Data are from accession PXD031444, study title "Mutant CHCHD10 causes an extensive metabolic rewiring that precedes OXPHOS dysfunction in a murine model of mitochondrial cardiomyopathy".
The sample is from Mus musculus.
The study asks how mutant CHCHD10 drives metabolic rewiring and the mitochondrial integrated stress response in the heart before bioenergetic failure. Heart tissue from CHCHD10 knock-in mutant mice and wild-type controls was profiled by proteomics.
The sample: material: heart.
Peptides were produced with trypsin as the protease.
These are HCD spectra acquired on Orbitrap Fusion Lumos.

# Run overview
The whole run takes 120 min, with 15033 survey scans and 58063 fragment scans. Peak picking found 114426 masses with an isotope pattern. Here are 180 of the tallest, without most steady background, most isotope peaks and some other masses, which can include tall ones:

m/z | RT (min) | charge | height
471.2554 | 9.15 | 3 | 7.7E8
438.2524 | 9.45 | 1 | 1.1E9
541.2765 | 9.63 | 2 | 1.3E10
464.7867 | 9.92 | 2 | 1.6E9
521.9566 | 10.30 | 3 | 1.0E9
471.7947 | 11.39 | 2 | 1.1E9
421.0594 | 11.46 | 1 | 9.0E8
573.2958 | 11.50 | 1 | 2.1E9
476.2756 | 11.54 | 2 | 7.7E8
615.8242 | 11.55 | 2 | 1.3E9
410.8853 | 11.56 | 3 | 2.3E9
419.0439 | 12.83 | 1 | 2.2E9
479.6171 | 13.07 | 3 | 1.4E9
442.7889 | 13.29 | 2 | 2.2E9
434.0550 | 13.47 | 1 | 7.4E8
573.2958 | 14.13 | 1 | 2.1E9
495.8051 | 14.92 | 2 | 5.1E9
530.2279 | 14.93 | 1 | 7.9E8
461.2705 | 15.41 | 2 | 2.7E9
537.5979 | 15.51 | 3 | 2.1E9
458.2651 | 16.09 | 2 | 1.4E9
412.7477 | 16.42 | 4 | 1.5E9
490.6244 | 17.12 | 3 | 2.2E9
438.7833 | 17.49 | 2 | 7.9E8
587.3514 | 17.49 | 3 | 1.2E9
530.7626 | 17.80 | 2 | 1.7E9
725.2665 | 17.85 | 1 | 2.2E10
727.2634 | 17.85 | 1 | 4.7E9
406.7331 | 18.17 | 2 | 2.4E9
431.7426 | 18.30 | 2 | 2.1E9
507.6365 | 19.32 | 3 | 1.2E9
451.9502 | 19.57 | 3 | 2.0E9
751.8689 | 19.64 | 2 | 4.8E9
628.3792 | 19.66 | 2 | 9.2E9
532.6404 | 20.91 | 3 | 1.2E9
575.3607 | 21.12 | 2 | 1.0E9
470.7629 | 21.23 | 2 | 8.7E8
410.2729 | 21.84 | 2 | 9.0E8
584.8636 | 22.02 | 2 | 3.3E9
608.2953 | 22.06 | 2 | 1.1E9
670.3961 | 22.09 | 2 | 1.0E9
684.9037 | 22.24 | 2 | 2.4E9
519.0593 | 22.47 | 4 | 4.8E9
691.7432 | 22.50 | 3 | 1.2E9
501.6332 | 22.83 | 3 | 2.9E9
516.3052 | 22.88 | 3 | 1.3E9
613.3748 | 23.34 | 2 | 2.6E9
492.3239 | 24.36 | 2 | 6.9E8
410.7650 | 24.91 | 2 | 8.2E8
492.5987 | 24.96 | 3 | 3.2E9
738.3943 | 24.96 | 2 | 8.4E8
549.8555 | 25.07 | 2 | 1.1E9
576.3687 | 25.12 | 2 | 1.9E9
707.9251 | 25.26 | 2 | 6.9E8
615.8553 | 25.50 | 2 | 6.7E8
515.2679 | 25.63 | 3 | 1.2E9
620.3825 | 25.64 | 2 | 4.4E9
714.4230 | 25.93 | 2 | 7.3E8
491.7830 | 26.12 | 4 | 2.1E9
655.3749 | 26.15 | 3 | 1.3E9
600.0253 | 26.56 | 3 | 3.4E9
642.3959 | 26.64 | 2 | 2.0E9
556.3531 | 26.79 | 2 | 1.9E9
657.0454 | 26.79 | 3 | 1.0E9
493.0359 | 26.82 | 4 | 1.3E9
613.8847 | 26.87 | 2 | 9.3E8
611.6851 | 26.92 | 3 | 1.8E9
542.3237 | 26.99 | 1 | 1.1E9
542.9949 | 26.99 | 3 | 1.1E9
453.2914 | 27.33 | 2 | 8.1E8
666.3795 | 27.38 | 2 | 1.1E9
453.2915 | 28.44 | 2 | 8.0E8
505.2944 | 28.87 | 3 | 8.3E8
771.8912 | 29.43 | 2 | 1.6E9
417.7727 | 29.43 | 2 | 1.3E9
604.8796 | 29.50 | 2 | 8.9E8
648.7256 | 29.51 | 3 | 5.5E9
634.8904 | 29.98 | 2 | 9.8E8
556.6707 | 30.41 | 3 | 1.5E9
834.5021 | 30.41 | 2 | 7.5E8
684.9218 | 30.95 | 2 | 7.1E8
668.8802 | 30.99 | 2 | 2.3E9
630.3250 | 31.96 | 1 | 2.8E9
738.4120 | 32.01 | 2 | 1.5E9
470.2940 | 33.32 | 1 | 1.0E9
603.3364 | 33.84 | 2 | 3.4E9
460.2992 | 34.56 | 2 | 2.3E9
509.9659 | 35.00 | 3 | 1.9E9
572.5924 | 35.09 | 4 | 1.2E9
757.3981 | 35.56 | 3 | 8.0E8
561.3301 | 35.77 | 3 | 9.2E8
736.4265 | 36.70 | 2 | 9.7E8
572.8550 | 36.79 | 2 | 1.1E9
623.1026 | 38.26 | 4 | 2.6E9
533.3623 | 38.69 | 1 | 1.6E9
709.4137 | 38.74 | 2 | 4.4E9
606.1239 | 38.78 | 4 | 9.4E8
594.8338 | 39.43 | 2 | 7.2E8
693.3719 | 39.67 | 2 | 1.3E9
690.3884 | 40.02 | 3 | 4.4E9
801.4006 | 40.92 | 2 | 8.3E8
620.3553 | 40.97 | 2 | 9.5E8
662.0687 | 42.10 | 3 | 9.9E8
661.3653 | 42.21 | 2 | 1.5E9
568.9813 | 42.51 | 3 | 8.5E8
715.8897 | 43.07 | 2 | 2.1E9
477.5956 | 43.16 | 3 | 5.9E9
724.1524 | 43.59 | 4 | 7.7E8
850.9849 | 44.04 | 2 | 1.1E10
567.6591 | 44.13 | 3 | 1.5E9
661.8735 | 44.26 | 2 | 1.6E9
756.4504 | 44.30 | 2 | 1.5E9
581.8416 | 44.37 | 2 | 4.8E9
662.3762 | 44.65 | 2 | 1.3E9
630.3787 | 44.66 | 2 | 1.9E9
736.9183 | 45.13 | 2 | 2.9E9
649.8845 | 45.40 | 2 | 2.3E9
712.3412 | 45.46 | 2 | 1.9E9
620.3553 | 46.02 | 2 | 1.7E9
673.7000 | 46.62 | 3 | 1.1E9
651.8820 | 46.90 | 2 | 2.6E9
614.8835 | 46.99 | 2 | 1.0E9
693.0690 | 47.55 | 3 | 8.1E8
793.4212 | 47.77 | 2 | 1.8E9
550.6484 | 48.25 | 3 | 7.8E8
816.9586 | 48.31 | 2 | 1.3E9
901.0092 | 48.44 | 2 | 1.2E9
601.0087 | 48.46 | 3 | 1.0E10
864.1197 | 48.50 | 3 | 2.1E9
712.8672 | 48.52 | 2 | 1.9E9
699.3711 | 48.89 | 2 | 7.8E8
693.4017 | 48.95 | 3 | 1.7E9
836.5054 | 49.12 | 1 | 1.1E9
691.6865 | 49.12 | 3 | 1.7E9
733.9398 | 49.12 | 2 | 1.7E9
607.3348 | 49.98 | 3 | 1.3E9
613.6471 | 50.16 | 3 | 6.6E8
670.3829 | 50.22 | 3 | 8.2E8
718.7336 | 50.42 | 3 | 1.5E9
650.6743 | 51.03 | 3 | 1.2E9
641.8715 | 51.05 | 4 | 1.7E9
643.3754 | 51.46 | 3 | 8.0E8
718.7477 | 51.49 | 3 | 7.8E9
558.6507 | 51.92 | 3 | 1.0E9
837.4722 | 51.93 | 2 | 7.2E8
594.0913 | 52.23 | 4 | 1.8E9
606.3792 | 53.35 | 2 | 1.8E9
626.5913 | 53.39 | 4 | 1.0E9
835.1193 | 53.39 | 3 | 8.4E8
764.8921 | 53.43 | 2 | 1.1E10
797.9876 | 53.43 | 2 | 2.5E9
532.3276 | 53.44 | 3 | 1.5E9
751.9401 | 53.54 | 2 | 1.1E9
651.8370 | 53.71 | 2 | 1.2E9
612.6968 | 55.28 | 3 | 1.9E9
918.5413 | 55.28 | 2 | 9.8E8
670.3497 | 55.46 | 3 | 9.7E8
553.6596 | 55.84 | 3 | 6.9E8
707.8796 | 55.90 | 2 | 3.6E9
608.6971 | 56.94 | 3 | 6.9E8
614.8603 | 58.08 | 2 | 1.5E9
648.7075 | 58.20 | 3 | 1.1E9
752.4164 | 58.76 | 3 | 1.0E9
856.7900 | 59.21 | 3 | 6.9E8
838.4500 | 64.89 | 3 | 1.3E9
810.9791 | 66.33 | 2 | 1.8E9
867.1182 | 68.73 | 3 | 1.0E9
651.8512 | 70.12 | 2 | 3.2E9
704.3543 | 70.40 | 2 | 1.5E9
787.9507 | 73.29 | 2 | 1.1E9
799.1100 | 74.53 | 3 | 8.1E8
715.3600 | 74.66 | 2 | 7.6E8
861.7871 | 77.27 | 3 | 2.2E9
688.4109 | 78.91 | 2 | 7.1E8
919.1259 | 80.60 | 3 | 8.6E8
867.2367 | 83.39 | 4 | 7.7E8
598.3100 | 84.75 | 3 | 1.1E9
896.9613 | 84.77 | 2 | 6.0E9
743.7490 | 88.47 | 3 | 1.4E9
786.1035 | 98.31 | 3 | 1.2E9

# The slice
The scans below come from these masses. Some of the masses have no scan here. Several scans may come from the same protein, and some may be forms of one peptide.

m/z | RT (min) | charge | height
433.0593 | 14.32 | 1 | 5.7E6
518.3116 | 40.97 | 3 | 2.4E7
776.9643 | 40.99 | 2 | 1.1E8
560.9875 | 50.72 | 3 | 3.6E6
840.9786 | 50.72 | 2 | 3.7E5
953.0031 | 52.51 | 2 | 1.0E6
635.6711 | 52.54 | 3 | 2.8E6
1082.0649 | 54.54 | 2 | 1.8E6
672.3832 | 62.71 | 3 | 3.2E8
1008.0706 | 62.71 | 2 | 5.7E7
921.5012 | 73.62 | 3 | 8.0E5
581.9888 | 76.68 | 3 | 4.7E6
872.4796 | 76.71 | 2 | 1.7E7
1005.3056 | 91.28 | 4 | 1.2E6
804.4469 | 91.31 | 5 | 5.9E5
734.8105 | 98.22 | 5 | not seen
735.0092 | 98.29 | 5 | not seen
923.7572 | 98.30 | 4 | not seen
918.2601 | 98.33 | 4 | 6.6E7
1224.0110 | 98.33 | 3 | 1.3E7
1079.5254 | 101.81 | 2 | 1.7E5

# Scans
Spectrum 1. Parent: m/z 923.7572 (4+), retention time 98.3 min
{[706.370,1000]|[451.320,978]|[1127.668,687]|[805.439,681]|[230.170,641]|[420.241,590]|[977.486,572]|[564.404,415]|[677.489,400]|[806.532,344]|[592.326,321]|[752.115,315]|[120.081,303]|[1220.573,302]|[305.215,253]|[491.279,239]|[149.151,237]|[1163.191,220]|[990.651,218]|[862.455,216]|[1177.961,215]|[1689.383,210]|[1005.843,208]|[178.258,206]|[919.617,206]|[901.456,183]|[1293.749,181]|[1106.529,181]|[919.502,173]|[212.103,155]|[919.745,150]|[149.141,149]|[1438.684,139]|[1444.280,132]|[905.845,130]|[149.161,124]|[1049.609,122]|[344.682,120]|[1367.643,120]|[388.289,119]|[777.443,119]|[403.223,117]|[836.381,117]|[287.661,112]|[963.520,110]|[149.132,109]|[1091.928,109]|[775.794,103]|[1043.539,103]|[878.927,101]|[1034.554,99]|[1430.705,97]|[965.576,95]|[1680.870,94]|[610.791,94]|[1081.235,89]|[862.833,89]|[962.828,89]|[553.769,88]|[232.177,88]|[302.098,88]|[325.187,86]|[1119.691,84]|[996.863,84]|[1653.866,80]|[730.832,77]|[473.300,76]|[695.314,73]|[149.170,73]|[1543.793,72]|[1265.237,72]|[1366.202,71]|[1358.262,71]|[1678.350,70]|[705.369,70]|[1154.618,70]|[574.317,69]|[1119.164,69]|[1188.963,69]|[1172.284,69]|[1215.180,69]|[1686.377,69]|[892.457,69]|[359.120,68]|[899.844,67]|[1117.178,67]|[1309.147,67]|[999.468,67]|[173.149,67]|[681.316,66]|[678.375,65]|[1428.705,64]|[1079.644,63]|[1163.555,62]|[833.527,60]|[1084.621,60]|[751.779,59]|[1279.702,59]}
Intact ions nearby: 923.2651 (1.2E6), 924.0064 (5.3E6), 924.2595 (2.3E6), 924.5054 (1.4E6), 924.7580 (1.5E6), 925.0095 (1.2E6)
Call: (+304.21)-DATNVGDEGGFAPNILENK(+304.21)EALELLK(+304.21) with a sodium ion in place of a proton (+21.982 Da) (unlocalised) (90%)
Annotated peaks: imm. F at 120.081 | internal-PN at 212.103 | internal-GDE at 302.098 | whole tag at 305.215 | internal-PNI at 325.187 | internal-GDEG at 359.120 | b1 at 420.241 | y1 at 451.320 | b2 at 491.279 | y2 at 564.404 | b3-H2O at 574.317 | b3 at 592.326 | y3 at 677.489 | a4 at 678.375 | b4 at 706.370 | y14 3+ at 752.115 | y15 3+ at 775.794 | a5 at 777.443 | b5 at 805.439 | y4 at 806.532 | y9 2+ at 833.527 | b6 at 862.455 | y18 3+ at 862.833 | y19 3+ at 905.845 | p-NH3 4+ at 919.502 | y5 at 919.617 | p-NH3 4+ isotope at 919.745 | y11 2+ at 965.576 | b7 at 977.486 | y6 at 990.651 | b8 at 1106.529 | y14-NH3 2+ at 1119.164 | y7 at 1119.691 | y14 2+ at 1127.668 | y15 2+ at 1163.191 | b9 at 1163.555 | b10 at 1220.573 | y17 2+ at 1265.237 | y18 2+ at 1293.749 | y19 2+ at 1358.262 | b11 at 1367.643 | b12 at 1438.684 | y21 2+ at 1444.280

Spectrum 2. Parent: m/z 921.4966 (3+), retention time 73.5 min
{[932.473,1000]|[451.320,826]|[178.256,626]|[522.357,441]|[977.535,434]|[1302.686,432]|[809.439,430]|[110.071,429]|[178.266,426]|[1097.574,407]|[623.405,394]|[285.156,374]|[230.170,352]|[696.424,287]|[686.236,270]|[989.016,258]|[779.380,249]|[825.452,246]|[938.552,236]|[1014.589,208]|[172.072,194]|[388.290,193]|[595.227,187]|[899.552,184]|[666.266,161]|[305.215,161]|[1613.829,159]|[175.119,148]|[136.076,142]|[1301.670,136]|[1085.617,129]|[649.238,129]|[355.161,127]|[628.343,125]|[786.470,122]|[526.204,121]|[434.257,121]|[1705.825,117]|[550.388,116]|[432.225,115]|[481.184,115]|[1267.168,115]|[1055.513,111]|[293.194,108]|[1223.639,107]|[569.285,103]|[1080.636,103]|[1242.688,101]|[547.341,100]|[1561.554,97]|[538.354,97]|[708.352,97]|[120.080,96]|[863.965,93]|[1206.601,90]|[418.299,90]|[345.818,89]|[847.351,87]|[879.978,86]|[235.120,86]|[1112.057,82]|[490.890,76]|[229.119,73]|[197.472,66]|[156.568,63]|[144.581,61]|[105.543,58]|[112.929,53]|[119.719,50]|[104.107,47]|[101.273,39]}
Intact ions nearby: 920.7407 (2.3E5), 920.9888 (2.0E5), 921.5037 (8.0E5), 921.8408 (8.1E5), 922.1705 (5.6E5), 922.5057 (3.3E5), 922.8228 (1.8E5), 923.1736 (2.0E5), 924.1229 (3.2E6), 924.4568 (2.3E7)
Call: (+304.21)-EIFDSRGNPTVEVDLYTAK(+304.21) (90%)
Annotated peaks: imm. F at 120.080 | imm. Y at 136.076 | internal-GN at 172.072 | internal-VE at 229.119 | whole tag at 305.215 | b1 at 434.257 | y1 at 451.320 | y2 at 522.357 | b2 at 547.341 | y3 at 623.405 | y4 at 786.470 | b4 at 809.439 | y5 at 899.552 | b14 2+ at 932.473 | y15 2+ at 977.535 | b15 2+ at 989.016 | b17-H2O 2+ at 1112.057 | b8-NH3 at 1206.601 | b8 at 1223.639 | y8 at 1242.688 | b9-H2O at 1302.686

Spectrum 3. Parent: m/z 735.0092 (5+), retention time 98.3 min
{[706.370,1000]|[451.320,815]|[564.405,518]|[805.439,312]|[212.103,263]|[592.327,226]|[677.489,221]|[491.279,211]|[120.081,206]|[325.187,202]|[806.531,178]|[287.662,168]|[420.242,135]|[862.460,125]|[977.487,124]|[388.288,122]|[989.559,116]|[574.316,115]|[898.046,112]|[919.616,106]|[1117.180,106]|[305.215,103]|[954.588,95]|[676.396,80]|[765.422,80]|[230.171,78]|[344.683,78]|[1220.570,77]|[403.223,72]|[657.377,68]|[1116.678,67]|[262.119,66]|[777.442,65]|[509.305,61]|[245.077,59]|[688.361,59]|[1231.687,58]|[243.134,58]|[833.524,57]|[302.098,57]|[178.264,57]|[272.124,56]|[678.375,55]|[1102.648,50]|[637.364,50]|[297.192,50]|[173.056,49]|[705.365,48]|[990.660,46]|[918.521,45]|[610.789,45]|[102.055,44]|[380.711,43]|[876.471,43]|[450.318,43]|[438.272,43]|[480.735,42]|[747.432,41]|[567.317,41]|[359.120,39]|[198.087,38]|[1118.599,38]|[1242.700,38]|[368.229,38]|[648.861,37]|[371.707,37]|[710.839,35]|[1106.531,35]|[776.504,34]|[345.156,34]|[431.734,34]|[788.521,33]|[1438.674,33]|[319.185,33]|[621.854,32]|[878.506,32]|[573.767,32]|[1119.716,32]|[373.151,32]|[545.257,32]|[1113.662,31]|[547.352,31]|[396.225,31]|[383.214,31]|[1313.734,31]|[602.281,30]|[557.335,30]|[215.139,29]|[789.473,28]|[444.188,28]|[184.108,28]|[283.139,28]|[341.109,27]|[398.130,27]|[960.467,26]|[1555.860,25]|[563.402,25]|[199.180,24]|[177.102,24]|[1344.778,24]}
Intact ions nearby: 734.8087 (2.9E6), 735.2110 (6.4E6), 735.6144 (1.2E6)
Call: (+304.21)-DATNVGDEGGFAPNILENK(+304.21)EALELLK(+304.21) picked at isotope +1 (90%); or (+304.21)-DATNVGDEGGFAPN(+0.98)ILENK(+304.21)EALELLK(+304.21) (5%)
Annotated peaks, taking the likeliest candidate: imm. E at 102.055 | imm. F at 120.081 | internal-GD at 173.056 | internal-PN-CO at 184.108 | internal-PN at 212.103 | internal-LE-CO at 215.139 | internal-LE at 243.134 | internal-DE at 245.077 | internal-GGF at 262.119 | internal-VGD at 272.124 | internal-APN at 283.139 | internal-GDE at 302.098 | whole tag at 305.215 | internal-PNI at 325.187 | internal-GDEG at 359.120 | internal-APNI at 396.225 | b1 at 420.242 | internal-PNIL at 438.272 | y1 at 451.320 | b2 at 491.279 | internal-NK(+304.21) at 547.352 | y2 at 564.405 | internal-PNILE at 567.317 | b3-H2O at 574.316 | b3 at 592.327 | internal-ENK(+304.21) at 676.396 | y3 at 677.489 | a4 at 678.375 | b4-H2O at 688.361 | b4 at 706.370 | internal-NK(+304.21)EA at 747.432 | y8 2+ at 776.504 | a5 at 777.442 | y4-H2O at 788.521 | b5 at 805.439 | y4 at 806.531 | y9 2+ at 833.524 | b6 at 862.460 | y10 2+ at 898.046 | y5 at 919.616 | y11 2+ at 954.588 | b7-NH3 at 960.467 | b7 at 977.487 | y6 at 990.660 | b8 at 1106.531 | y14 2+ at 1116.678 | y14 2+ isotope at 1117.180 | b10 at 1220.570 | b12 at 1438.674

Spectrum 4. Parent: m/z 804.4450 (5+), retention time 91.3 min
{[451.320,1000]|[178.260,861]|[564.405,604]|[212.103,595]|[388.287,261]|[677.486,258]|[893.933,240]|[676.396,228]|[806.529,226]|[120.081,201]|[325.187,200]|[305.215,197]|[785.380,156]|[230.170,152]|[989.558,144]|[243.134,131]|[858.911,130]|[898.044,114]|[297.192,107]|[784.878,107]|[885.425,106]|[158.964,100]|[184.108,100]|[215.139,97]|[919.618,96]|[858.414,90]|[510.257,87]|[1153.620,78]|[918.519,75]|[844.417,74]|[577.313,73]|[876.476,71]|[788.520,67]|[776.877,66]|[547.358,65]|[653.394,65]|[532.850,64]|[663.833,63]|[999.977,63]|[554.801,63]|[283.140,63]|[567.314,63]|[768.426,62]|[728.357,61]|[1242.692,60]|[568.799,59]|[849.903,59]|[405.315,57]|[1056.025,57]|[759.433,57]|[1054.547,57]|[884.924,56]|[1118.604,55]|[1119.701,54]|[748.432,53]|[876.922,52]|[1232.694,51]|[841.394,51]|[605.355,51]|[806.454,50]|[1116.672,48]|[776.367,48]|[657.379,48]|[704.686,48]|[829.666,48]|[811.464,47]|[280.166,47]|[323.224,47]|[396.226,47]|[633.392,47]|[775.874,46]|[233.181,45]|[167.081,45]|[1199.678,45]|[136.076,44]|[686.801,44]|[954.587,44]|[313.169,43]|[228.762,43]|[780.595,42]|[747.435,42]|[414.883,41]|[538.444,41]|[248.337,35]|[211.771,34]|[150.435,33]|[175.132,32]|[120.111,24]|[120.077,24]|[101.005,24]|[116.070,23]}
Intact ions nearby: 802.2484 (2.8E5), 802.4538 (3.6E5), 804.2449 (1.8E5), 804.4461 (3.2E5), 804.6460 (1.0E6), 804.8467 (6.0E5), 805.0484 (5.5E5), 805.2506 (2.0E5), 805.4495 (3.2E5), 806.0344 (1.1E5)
Relative to scan 1, this peptide measures about 326.19 Da heavier. The peaks in common include scan 1's y1, y2, y3, y4, y5 and y7.
Call: YGK(+304.21)DATNVGDEGGFAPNILENK(+304.21)EALELLK(+304.21) (99%)
Annotated peaks: imm. F at 120.081 | imm. Y at 136.076 | internal-PN-CO at 184.108 | internal-PN at 212.103 | internal-LE-CO at 215.139 | internal-LE at 243.134 | internal-APN at 283.140 | whole tag at 305.215 | internal-PNI at 325.187 | internal-APNI at 396.226 | y1 at 451.320 | y2 at 564.405 | internal-PNILE at 567.314 | b8-NH3 2+ at 568.799 | b8 2+ at 577.313 | internal-GK(+304.21)D at 605.355 | internal-K(+304.21)EA at 633.392 | b3 at 653.394 | internal-ENK(+304.21) at 676.396 | y3 at 677.486 | internal-NK(+304.21)EA at 747.435 | b4 at 768.426 | b13-H2O 2+ at 775.874 | b13-NH3 2+ at 776.367 | b13 2+ at 784.878 | b13 2+ isotope at 785.380 | y4-H2O at 788.520 | y4 at 806.529 | b14-NH3 2+ at 849.903 | b14 2+ at 858.414 | b14 2+ isotope at 858.911 | b15-H2O 2+ at 884.924 | b15-NH3 2+ at 885.425 | b15 2+ at 893.933 | y10 2+ at 898.044 | y5 at 919.618 | y11 2+ at 954.587 | b7 at 1054.547 | b18 2+ at 1056.025 | y14 2+ at 1116.672 | y7 at 1119.701 | b8 at 1153.620

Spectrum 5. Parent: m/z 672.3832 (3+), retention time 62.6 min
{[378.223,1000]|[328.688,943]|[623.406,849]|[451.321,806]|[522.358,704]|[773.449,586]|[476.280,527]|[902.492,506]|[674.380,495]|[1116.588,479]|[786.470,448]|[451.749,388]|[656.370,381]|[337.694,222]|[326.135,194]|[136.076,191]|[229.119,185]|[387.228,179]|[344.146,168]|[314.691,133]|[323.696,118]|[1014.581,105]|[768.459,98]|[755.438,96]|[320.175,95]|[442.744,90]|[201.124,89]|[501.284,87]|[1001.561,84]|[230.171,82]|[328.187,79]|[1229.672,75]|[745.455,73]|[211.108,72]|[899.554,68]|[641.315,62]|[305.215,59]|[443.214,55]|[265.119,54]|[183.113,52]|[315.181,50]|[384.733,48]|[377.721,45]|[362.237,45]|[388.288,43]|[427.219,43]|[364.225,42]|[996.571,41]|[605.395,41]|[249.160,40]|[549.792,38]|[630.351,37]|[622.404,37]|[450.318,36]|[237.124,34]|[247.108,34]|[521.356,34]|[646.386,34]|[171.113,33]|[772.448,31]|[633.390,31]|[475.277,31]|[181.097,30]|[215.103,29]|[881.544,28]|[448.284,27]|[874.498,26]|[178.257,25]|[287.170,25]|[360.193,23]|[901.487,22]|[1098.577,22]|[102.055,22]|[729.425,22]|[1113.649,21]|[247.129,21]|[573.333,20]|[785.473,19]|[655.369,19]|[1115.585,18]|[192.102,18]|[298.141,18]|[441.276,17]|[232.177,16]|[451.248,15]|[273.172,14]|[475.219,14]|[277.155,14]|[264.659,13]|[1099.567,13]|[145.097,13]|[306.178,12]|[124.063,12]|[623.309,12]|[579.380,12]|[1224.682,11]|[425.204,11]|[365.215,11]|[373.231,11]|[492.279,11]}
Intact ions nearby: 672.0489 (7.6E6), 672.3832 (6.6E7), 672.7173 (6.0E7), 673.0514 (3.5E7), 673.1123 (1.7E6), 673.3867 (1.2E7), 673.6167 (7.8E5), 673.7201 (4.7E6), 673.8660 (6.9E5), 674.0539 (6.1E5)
Compared with scan 2, this peptide measures about 747.34 Da lighter. The peaks in common include scan 2's y1, y2, y3, y4 and y5.
Call: (+304.21)-GNPTVEVDLYTAK(+304.21) (99%)
Annotated peaks: imm. E at 102.055 | imm. Y at 136.076 | internal-TV-H2O at 183.113 | internal-TV at 201.124 | internal-VE-H2O at 211.108 | internal-VD at 215.103 | internal-VE at 229.119 | internal-YT-CO at 237.124 | internal-YT-H2O at 247.108 | internal-LY-CO at 249.160 | internal-YT at 265.119 | internal-LY at 277.155 | whole tag at 305.215 | internal-EVD-H2O at 326.135 | internal-VEV at 328.187 | internal-EVD at 344.146 | b1 at 362.237 | y4-H2O 2+ at 384.733 | internal-PTVE at 427.219 | y5-H2O 2+ at 441.276 | internal-VEVD at 443.214 | a2 at 448.284 | y1 at 451.321 | b2 at 476.280 | y2 at 522.358 | b3 at 573.333 | y3-H2O at 605.395 | y3 at 623.406 | internal-PTVEVD at 641.315 | a4 at 646.386 | b4-H2O at 656.370 | b4 at 674.380 | a5 at 745.455 | b5-H2O at 755.438 | y4-H2O at 768.459 | b5 at 773.449 | y4 at 786.470 | a6 at 874.498 | y5-H2O at 881.544 | y5 at 899.554 | b6 at 902.492 | y6-H2O at 996.571 | b7 at 1001.561 | y6 at 1014.581 | b8-H2O at 1098.577 | b8-NH3 at 1099.567 | y7 at 1113.649 | b8 at 1116.588 | y8-H2O at 1224.682 | b9 at 1229.672

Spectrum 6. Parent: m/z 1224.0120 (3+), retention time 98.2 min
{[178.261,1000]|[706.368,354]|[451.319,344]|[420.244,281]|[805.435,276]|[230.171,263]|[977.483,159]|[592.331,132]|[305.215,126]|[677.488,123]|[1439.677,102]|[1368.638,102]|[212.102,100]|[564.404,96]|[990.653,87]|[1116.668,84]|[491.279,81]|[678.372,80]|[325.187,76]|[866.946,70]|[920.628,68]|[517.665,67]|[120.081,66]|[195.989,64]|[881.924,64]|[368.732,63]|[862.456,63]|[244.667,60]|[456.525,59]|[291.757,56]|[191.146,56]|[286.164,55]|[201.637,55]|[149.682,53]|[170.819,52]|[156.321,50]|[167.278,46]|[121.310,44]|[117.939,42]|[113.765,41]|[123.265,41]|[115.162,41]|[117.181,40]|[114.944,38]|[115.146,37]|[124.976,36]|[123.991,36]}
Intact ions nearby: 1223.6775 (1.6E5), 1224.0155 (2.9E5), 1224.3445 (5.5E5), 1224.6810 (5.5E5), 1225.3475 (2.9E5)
Relative to scan 1, this peptide measures about 21.99 Da lighter. Shared peaks include scan 1's b4, b5, b6, b7, y1, y2, y3 and y6. Shifted by that mass, divided by the ion's charge: that scan's y14 2+ to 1116.668.
Call: (+304.21)-DATNVGDEGGFAPNILENK(+304.21)EALELLK(+304.21) (90%)
Annotated peaks: imm. F at 120.081 | internal-PN at 212.102 | whole tag at 305.215 | internal-PNI at 325.187 | b1 at 420.244 | y1 at 451.319 | b2 at 491.279 | y2 at 564.404 | b3 at 592.331 | y3 at 677.488 | a4 at 678.372 | b4 at 706.368 | b5 at 805.435 | b6 at 862.456 | b7 at 977.483 | y6 at 990.653 | y14 2+ at 1116.668

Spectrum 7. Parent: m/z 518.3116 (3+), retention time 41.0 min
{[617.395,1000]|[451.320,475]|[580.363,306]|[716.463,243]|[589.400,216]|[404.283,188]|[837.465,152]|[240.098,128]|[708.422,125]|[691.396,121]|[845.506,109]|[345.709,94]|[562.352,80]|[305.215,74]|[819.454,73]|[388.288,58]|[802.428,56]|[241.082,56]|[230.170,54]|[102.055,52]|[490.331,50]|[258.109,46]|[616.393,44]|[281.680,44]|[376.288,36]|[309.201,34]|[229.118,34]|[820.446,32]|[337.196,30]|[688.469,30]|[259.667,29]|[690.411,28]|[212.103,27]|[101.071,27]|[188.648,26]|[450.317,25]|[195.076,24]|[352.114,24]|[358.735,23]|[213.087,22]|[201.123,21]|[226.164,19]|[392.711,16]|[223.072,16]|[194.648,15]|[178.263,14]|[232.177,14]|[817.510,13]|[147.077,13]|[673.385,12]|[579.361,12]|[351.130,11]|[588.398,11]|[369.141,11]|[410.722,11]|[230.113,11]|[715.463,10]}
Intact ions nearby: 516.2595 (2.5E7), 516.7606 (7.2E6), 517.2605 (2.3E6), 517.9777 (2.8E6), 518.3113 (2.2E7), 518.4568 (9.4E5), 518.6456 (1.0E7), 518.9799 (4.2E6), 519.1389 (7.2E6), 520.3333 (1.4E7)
Call: (+304.21)-VNVVEQEK(+304.21) (99%)
Annotated peaks: imm. Q at 101.071 | imm. E at 102.055 | internal-VE-CO at 201.123 | y1 2+ at 226.164 | internal-VE at 229.118 | internal-EQ-CO at 230.113 | internal-EQ-H2O at 240.098 | internal-EQ at 258.109 | y2-H2O 2+ at 281.680 | whole tag at 305.215 | y3-H2O 2+ at 345.709 | a1 at 376.288 | b1 at 404.283 | y4-NH3 2+ at 410.722 | y1 at 451.320 | a2 at 490.331 | y2-H2O at 562.352 | y2 at 580.363 | a3 at 589.400 | b3 at 617.395 | a4 at 688.469 | y3-H2O at 690.411 | y3-NH3 at 691.396 | y3 at 708.422 | b4 at 716.463 | a5 at 817.510 | y4-H2O at 819.454 | y4-NH3 at 820.446 | y4 at 837.465 | b5 at 845.506

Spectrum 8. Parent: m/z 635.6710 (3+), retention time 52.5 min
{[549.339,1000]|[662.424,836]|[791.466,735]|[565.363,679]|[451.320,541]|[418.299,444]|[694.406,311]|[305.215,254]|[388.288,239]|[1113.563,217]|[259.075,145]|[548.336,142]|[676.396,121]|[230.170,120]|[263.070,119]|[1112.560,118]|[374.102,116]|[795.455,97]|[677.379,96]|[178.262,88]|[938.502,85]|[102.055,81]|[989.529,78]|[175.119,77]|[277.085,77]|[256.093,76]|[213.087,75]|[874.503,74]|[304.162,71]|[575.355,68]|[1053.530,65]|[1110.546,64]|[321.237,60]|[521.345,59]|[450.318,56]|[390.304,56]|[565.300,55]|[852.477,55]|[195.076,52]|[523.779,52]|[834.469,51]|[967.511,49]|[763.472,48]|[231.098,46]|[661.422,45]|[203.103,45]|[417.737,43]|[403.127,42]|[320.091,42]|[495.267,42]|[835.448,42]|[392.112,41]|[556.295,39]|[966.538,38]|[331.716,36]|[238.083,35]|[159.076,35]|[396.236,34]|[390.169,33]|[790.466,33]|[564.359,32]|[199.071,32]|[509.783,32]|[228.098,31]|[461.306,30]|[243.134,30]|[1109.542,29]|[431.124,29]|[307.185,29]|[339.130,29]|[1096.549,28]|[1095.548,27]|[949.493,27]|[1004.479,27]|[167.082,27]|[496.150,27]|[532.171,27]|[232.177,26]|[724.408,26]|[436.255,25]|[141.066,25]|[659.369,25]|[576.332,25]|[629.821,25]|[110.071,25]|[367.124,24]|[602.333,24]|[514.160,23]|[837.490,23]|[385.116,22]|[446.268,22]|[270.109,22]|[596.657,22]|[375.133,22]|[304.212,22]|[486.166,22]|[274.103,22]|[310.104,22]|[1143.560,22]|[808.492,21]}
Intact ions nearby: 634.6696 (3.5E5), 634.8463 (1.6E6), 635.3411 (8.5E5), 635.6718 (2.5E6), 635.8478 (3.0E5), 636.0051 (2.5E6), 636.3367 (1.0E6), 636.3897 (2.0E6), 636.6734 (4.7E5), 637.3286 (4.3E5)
Call: (+304.21)-LMIEM(+15.99)DGTENK(+304.21) (99%)
Annotated peaks: imm. E at 102.055 | internal-GT-H2O at 141.066 | internal-GT at 159.076 | internal-TE-CO at 203.103 | internal-TE-H2O at 213.087 | internal-TE at 231.098 | internal-IE at 243.134 | internal-DGT-H2O at 256.093 | internal-EM(+15.99)-H2O at 259.075 | internal-M(+15.99)D at 263.070 | internal-DGT at 274.103 | internal-EM(+15.99) at 277.085 | whole tag at 305.215 | internal-M(+15.99)DG at 320.091 | internal-EM(+15.99)D-H2O at 374.102 | internal-IEM(+15.99) at 390.169 | a1 at 390.304 | internal-EM(+15.99)D at 392.112 | y5-H2O 2+ at 417.737 | b1 at 418.299 | y1 at 451.320 | a2 at 521.345 | y2-NH3 at 548.336 | b2 at 549.339 | y2 at 565.363 | b3 at 662.424 | y3-H2O at 676.396 | y3-NH3 at 677.379 | y3 at 694.406 | a4 at 763.472 | b4 at 791.466 | y4 at 795.455 | y5-H2O at 834.469 | y5-NH3 at 835.448 | y5 at 852.477 | b5-CH4SO at 874.503 | b5 at 938.502 | y6-H2O at 949.493 | y6 at 967.511 | b6-CH4SO at 989.529 | b6 at 1053.530 | b7 at 1110.546

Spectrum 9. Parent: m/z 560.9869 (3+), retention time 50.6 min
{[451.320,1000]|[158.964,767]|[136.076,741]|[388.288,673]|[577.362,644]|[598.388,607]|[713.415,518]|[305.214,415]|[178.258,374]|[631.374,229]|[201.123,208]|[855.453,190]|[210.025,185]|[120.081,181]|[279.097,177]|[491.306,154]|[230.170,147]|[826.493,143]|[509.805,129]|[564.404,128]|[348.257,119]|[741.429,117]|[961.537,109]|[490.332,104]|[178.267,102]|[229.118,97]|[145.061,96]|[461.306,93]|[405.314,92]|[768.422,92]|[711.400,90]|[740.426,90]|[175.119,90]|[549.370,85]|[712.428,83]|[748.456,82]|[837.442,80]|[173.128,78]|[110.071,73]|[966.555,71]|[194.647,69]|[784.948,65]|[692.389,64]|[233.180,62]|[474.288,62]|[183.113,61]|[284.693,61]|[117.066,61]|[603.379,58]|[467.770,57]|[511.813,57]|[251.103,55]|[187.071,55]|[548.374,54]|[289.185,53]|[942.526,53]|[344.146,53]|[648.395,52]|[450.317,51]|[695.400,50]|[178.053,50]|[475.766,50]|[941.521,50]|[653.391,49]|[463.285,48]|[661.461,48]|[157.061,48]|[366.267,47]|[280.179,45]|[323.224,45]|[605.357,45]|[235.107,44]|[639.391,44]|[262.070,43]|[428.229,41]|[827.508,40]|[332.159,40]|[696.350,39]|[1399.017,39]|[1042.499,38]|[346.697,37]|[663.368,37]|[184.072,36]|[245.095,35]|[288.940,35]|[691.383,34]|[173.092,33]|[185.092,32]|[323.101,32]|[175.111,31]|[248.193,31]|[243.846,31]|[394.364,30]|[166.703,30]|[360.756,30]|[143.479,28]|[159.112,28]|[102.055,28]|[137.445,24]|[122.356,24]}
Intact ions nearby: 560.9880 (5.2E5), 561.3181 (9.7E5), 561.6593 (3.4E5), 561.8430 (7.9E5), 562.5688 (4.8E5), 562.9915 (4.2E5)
Call: SGK(+304.21)YDLDFK(+304.21) (99%)
Annotated peaks: a2 at 117.066 | imm. F at 120.081 | imm. Y at 136.076 | b2 at 145.061 | b3-H2O 2+ at 280.179 | b3 2+ at 289.185 | whole tag at 305.214 | internal-DLD at 344.146 | b5 2+ at 428.229 | y1 at 451.320 | b6-H2O 2+ at 475.766 | a3 at 549.370 | b3 at 577.362 | y2 at 598.388 | internal-GK(+304.21)Y at 653.391 | y3-H2O at 695.400 | internal-K(+304.21)YD at 711.400 | a4 at 712.428 | y3 at 713.415 | b4 at 740.426 | internal-GK(+304.21)YD at 768.422 | y4 at 826.493 | b5-H2O at 837.442 | b5 at 855.453 | y5 at 941.521 | y5 isotope at 942.526

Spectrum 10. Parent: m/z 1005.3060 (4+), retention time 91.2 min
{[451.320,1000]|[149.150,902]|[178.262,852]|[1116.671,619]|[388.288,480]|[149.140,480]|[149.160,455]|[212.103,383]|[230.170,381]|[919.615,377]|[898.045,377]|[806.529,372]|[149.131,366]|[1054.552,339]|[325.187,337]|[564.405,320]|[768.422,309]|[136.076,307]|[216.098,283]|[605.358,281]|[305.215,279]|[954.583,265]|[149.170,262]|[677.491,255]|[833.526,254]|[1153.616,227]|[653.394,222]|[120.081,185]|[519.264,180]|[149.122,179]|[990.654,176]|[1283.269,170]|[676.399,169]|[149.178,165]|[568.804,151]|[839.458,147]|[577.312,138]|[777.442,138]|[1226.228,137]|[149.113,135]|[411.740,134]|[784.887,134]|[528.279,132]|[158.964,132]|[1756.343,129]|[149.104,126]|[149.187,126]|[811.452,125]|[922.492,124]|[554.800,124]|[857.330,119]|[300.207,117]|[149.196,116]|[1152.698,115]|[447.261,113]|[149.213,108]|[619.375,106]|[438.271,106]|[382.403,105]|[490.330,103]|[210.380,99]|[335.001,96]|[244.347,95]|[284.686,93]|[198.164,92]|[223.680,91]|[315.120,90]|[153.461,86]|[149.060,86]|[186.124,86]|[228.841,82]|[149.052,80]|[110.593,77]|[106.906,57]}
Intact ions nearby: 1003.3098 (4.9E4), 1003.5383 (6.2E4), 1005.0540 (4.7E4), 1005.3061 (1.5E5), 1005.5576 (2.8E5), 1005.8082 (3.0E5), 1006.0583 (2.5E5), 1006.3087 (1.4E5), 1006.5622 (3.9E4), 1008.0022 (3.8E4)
The same neutral mass as scan 4, at another charge and at about the same time. Shared peaks include that scan's y1, y2, y3, y4, y5, y10 2+, y11 2+ and y14 2+.
Call: YGK(+304.21)DATNVGDEGGFAPNILENK(+304.21)EALELLK(+304.21) (99%)
Annotated peaks: imm. F at 120.081 | imm. Y at 136.076 | whole tag at 305.215 | internal-PNI at 325.187 | internal-PNIL at 438.271 | y1 at 451.320 | b7-NH3 2+ at 519.264 | y2 at 564.405 | b8-NH3 2+ at 568.804 | b8 2+ at 577.312 | internal-GK(+304.21)D at 605.358 | internal-K(+304.21)DA at 619.375 | b3 at 653.394 | internal-ENK(+304.21) at 676.399 | y3 at 677.491 | b4 at 768.422 | b13 2+ at 784.887 | y4 at 806.529 | y9 2+ at 833.526 | b5 at 839.458 | y10 2+ at 898.045 | y5 at 919.615 | b6-H2O at 922.492 | y11 2+ at 954.583 | y6 at 990.654 | b7 at 1054.552 | y14 2+ at 1116.671 | b8 at 1153.616

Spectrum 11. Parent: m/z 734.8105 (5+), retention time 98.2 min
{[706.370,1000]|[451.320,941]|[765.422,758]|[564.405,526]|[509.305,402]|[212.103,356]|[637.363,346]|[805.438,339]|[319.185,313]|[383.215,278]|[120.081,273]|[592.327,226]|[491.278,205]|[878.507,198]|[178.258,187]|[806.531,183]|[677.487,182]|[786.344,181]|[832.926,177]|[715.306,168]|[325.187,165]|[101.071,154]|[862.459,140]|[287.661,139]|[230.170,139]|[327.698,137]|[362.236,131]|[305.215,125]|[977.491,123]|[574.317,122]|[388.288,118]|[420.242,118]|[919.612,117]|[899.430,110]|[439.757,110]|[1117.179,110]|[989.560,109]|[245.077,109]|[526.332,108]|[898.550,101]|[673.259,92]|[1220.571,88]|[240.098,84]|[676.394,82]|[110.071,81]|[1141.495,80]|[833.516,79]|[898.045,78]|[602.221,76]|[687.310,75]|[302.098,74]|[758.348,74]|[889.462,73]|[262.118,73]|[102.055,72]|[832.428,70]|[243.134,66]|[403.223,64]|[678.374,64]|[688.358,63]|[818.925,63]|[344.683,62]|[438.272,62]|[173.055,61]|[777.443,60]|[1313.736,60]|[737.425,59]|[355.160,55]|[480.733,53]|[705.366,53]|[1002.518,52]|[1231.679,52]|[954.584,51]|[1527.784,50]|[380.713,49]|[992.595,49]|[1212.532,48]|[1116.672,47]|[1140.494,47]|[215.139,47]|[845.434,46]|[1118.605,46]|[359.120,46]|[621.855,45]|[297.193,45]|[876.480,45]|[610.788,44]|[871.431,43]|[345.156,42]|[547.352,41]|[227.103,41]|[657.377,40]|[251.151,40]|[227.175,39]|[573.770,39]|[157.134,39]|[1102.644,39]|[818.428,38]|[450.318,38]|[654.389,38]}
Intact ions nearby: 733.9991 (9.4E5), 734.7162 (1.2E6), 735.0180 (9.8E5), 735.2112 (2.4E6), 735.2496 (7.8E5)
The same neutral mass as scan 6, in a different charge state and at about the same time. Shared peaks include that scan's b4, b5, b6, b7, y1, y2, y3 and y14 2+.
Call: (+304.21)-DATNVGDEGGFAPNILENK(+304.21)EALELLK(+304.21) (99%)
Annotated peaks: imm. E at 102.055 | imm. F at 120.081 | internal-GGF at 262.118 | internal-GDE at 302.098 | whole tag at 305.215 | internal-PNI at 325.187 | internal-GDEG at 359.120 | b1 at 420.242 | internal-PNIL at 438.272 | y1 at 451.320 | b2 at 491.278 | y2 at 564.405 | b3-H2O at 574.317 | b3 at 592.327 | internal-ENK(+304.21) at 676.394 | y3 at 677.487 | a4 at 678.374 | b4-H2O at 688.358 | b4 at 706.370 | a5 at 777.443 | b5 at 805.438 | y4 at 806.531 | y9 2+ at 833.516 | b6-NH3 at 845.434 | b6 at 862.459 | y10 2+ at 898.045 | y10 2+ isotope at 898.550 | y5 at 919.612 | y11 2+ at 954.584 | b7 at 977.491 | y14 2+ at 1116.672 | y14 2+ isotope at 1117.179 | b10 at 1220.571

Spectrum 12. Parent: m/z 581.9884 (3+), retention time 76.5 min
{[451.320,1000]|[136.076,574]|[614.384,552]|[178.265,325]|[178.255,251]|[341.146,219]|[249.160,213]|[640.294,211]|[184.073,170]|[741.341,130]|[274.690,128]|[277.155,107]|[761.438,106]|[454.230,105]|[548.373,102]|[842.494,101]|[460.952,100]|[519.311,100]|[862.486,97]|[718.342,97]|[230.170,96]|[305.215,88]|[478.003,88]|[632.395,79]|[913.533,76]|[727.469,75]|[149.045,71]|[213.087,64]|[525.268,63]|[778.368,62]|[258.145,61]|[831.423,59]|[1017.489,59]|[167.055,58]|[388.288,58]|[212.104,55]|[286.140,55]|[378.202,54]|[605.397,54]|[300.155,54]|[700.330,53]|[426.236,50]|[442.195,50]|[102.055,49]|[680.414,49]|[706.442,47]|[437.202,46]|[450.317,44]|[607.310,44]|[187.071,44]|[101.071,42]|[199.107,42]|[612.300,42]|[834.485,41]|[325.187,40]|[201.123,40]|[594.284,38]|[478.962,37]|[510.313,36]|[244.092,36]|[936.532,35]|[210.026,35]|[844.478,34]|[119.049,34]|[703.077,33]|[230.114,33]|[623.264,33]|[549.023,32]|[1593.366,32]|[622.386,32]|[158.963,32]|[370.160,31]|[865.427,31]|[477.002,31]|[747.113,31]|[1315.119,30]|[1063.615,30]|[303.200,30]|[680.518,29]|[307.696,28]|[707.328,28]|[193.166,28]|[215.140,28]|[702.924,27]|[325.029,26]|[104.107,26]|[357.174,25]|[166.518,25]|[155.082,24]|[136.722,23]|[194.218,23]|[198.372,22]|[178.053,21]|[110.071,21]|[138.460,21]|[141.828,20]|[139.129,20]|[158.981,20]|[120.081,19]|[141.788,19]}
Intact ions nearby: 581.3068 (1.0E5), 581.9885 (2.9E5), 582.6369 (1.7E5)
Call: YITPDQLADLYK(+304.21) (99%)
Annotated peaks: imm. Q at 101.071 | imm. Y at 136.076 | a2 at 249.160 | b2 at 277.155 | internal-LAD at 300.155 | whole tag at 305.215 | y2 2+ at 307.696 | internal-PDQ at 341.146 | b3 at 378.202 | internal-TPDQ at 442.195 | y1 at 451.320 | internal-PDQL at 454.230 | internal-PDQLA at 525.268 | y2 at 614.384 | internal-PDQLAD at 640.294 | b6-H2O at 700.330 | b6 at 718.342 | y3 at 727.469 | b7 at 831.423 | y4 at 842.494 | y5 at 913.533 | b9 at 1017.489

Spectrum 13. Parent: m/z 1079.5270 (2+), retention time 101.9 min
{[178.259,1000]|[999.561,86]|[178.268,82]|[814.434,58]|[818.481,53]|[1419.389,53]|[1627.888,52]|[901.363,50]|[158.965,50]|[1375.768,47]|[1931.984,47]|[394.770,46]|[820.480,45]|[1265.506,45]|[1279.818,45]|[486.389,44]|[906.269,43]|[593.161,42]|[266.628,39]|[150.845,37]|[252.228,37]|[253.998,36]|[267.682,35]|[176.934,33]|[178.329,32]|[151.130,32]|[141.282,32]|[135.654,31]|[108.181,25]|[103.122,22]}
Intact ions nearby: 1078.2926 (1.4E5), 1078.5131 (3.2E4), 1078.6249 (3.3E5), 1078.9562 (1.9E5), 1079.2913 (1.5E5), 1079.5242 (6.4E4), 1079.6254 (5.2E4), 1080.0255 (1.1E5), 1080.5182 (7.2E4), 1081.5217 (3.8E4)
Call: unassigned

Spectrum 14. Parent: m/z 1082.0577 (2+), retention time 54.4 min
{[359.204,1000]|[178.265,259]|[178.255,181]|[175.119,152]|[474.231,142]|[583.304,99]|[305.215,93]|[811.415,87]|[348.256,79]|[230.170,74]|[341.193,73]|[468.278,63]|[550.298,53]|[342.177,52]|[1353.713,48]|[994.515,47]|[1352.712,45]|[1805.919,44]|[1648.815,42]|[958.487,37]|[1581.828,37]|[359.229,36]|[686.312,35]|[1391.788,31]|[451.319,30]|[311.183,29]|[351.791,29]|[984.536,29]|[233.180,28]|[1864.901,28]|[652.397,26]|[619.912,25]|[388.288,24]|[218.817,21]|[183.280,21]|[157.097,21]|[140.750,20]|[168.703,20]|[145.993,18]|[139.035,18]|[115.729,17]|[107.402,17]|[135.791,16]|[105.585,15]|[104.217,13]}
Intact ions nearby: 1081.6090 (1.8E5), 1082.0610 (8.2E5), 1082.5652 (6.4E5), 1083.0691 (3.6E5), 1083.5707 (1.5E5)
Call: (+304.21)-YDLDFK(+304.21)SPDDPSR (90%)
Annotated peaks: y1 at 175.119 | whole tag at 305.215 | y3-H2O at 341.193 | y3-NH3 at 342.177 | y3 at 359.204 | b1 at 468.278 | y4 at 474.231 | b2 at 583.304 | y6 at 686.312 | b4 at 811.415 | b5 at 958.487 | y9 at 1352.712 | y9 isotope at 1353.713

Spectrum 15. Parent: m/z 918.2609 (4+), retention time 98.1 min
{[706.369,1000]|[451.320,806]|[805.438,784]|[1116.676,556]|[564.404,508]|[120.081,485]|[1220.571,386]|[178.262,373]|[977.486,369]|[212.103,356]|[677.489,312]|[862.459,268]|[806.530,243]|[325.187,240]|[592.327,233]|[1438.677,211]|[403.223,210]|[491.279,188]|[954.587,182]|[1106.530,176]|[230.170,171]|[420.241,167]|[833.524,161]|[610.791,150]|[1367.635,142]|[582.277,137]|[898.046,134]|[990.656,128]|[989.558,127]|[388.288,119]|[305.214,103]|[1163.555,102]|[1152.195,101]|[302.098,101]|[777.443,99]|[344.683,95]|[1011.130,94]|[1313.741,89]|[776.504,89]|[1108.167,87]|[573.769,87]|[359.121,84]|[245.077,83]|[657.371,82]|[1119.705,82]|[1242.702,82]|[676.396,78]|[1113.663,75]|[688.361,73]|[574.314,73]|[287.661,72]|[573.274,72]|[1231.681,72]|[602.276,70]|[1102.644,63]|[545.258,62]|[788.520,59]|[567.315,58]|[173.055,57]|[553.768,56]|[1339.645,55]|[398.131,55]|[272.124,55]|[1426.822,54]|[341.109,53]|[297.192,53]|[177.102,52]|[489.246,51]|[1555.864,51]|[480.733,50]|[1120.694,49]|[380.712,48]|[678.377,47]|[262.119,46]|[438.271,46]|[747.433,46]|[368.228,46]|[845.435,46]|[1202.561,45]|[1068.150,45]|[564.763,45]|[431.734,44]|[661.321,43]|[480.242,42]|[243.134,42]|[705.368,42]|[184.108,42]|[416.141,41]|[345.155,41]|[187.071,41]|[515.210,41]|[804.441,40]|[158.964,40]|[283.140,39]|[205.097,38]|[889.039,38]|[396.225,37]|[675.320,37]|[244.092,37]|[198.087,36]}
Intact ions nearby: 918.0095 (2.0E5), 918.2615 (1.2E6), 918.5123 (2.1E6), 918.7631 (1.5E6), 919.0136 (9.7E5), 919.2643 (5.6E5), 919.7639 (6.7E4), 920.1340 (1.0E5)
Same neutral mass as scan 6, at another charge and at about the same time. The peaks in common include scan 6's b5, b6, b7, y1, y2, y3, y6 and y14 2+.
Call: (+304.21)-DATNVGDEGGFAPNILENK(+304.21)EALELLK(+304.21) (99%)
Annotated peaks: imm. F at 120.081 | internal-GD at 173.055 | internal-GF-CO at 177.102 | internal-PN-CO at 184.108 | internal-EG at 187.071 | internal-GF at 205.097 | internal-PN at 212.103 | internal-LE at 243.134 | internal-EN at 244.092 | internal-DE at 245.077 | internal-GGF at 262.119 | internal-VGD at 272.124 | internal-APN at 283.140 | internal-GDE at 302.098 | whole tag at 305.214 | internal-PNI at 325.187 | internal-GDEG at 359.121 | internal-APNI at 396.225 | b1 at 420.241 | internal-PNIL at 438.271 | y1 at 451.320 | b2 at 491.279 | y2 at 564.404 | internal-PNILE at 567.315 | b3-H2O at 574.314 | b3 at 592.327 | internal-ENK(+304.21) at 676.396 | y3 at 677.489 | a4 at 678.377 | b4-H2O at 688.361 | b4 at 706.369 | internal-NK(+304.21)EA at 747.433 | y8 2+ at 776.504 | a5 at 777.443 | y4-H2O at 788.520 | b5 at 805.438 | y4 at 806.530 | y9 2+ at 833.524 | b6-NH3 at 845.435 | b6 at 862.459 | y10-H2O 2+ at 889.039 | y10 2+ at 898.046 | y11 2+ at 954.587 | b7 at 977.486 | y6 at 990.656 | y12 2+ at 1011.130 | y13 2+ at 1068.150 | b8 at 1106.530 | y14-NH3 2+ at 1108.167 | y14 2+ at 1116.676 | y15 2+ at 1152.195 | b9 at 1163.555 | b10-H2O at 1202.561 | b10 at 1220.571 | a11 at 1339.645 | b11 at 1367.635 | b12 at 1438.677

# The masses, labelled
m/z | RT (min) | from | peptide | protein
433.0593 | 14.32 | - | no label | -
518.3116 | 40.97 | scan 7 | (+304.21)-VNVVEQEK(+304.21) | Eno1
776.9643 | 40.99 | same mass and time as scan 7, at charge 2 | (+304.21)-VNVVEQEK(+304.21) | Eno1
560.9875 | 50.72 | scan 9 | SGK(+304.21)YDLDFK(+304.21) | Eno1
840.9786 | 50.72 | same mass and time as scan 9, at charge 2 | SGK(+304.21)YDLDFK(+304.21) | Eno1
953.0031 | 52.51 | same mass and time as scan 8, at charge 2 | (+304.21)-LMIEM(+15.99)DGTENK(+304.21) | Eno1
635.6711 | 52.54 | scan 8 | (+304.21)-LMIEM(+15.99)DGTENK(+304.21) | Eno1
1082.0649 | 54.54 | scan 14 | (+304.21)-YDLDFK(+304.21)SPDDPSR | Eno1
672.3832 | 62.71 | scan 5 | (+304.21)-GNPTVEVDLYTAK(+304.21) | Eno1 (or a close relative)
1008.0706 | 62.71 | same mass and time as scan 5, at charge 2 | (+304.21)-GNPTVEVDLYTAK(+304.21) | Eno1 (or a close relative)
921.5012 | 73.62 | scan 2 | (+304.21)-EIFDSRGNPTVEVDLYTAK(+304.21) | Eno1
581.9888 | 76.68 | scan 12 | YITPDQLADLYK(+304.21) | Eno1
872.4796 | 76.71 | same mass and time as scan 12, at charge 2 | YITPDQLADLYK(+304.21) | Eno1
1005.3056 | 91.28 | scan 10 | YGK(+304.21)DATNVGDEGGFAPNILENK(+304.21)EALELLK(+304.21) | Eno1
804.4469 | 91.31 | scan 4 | YGK(+304.21)DATNVGDEGGFAPNILENK(+304.21)EALELLK(+304.21) | Eno1
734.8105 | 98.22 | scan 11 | (+304.21)-DATNVGDEGGFAPNILENK(+304.21)EALELLK(+304.21) | Eno1
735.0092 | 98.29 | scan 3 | (+304.21)-DATNVGDEGGFAPNILENK(+304.21)EALELLK(+304.21) picked at isotope +1 | Eno1
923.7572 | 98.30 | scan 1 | (+304.21)-DATNVGDEGGFAPNILENK(+304.21)EALELLK(+304.21) and a sodium ion in place of a proton (+21.982 Da), position not fixed by the fragments | Eno1
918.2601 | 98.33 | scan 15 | (+304.21)-DATNVGDEGGFAPNILENK(+304.21)EALELLK(+304.21) | Eno1
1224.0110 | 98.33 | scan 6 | (+304.21)-DATNVGDEGGFAPNILENK(+304.21)EALELLK(+304.21) | Eno1
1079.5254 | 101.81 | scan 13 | no label | -

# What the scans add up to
- Scans 1, 2, 3, 4, 5, 6, 7, 8, 9, 10, 11, 12, 14 and 15: 9 peptides of Alpha-enolase (Eno1, P17182). These scans cover residues 10-28, 82-89, 93-103, 200-228 and 254-281 of its 434 residues. 1 of the peptides could also come from a close relative.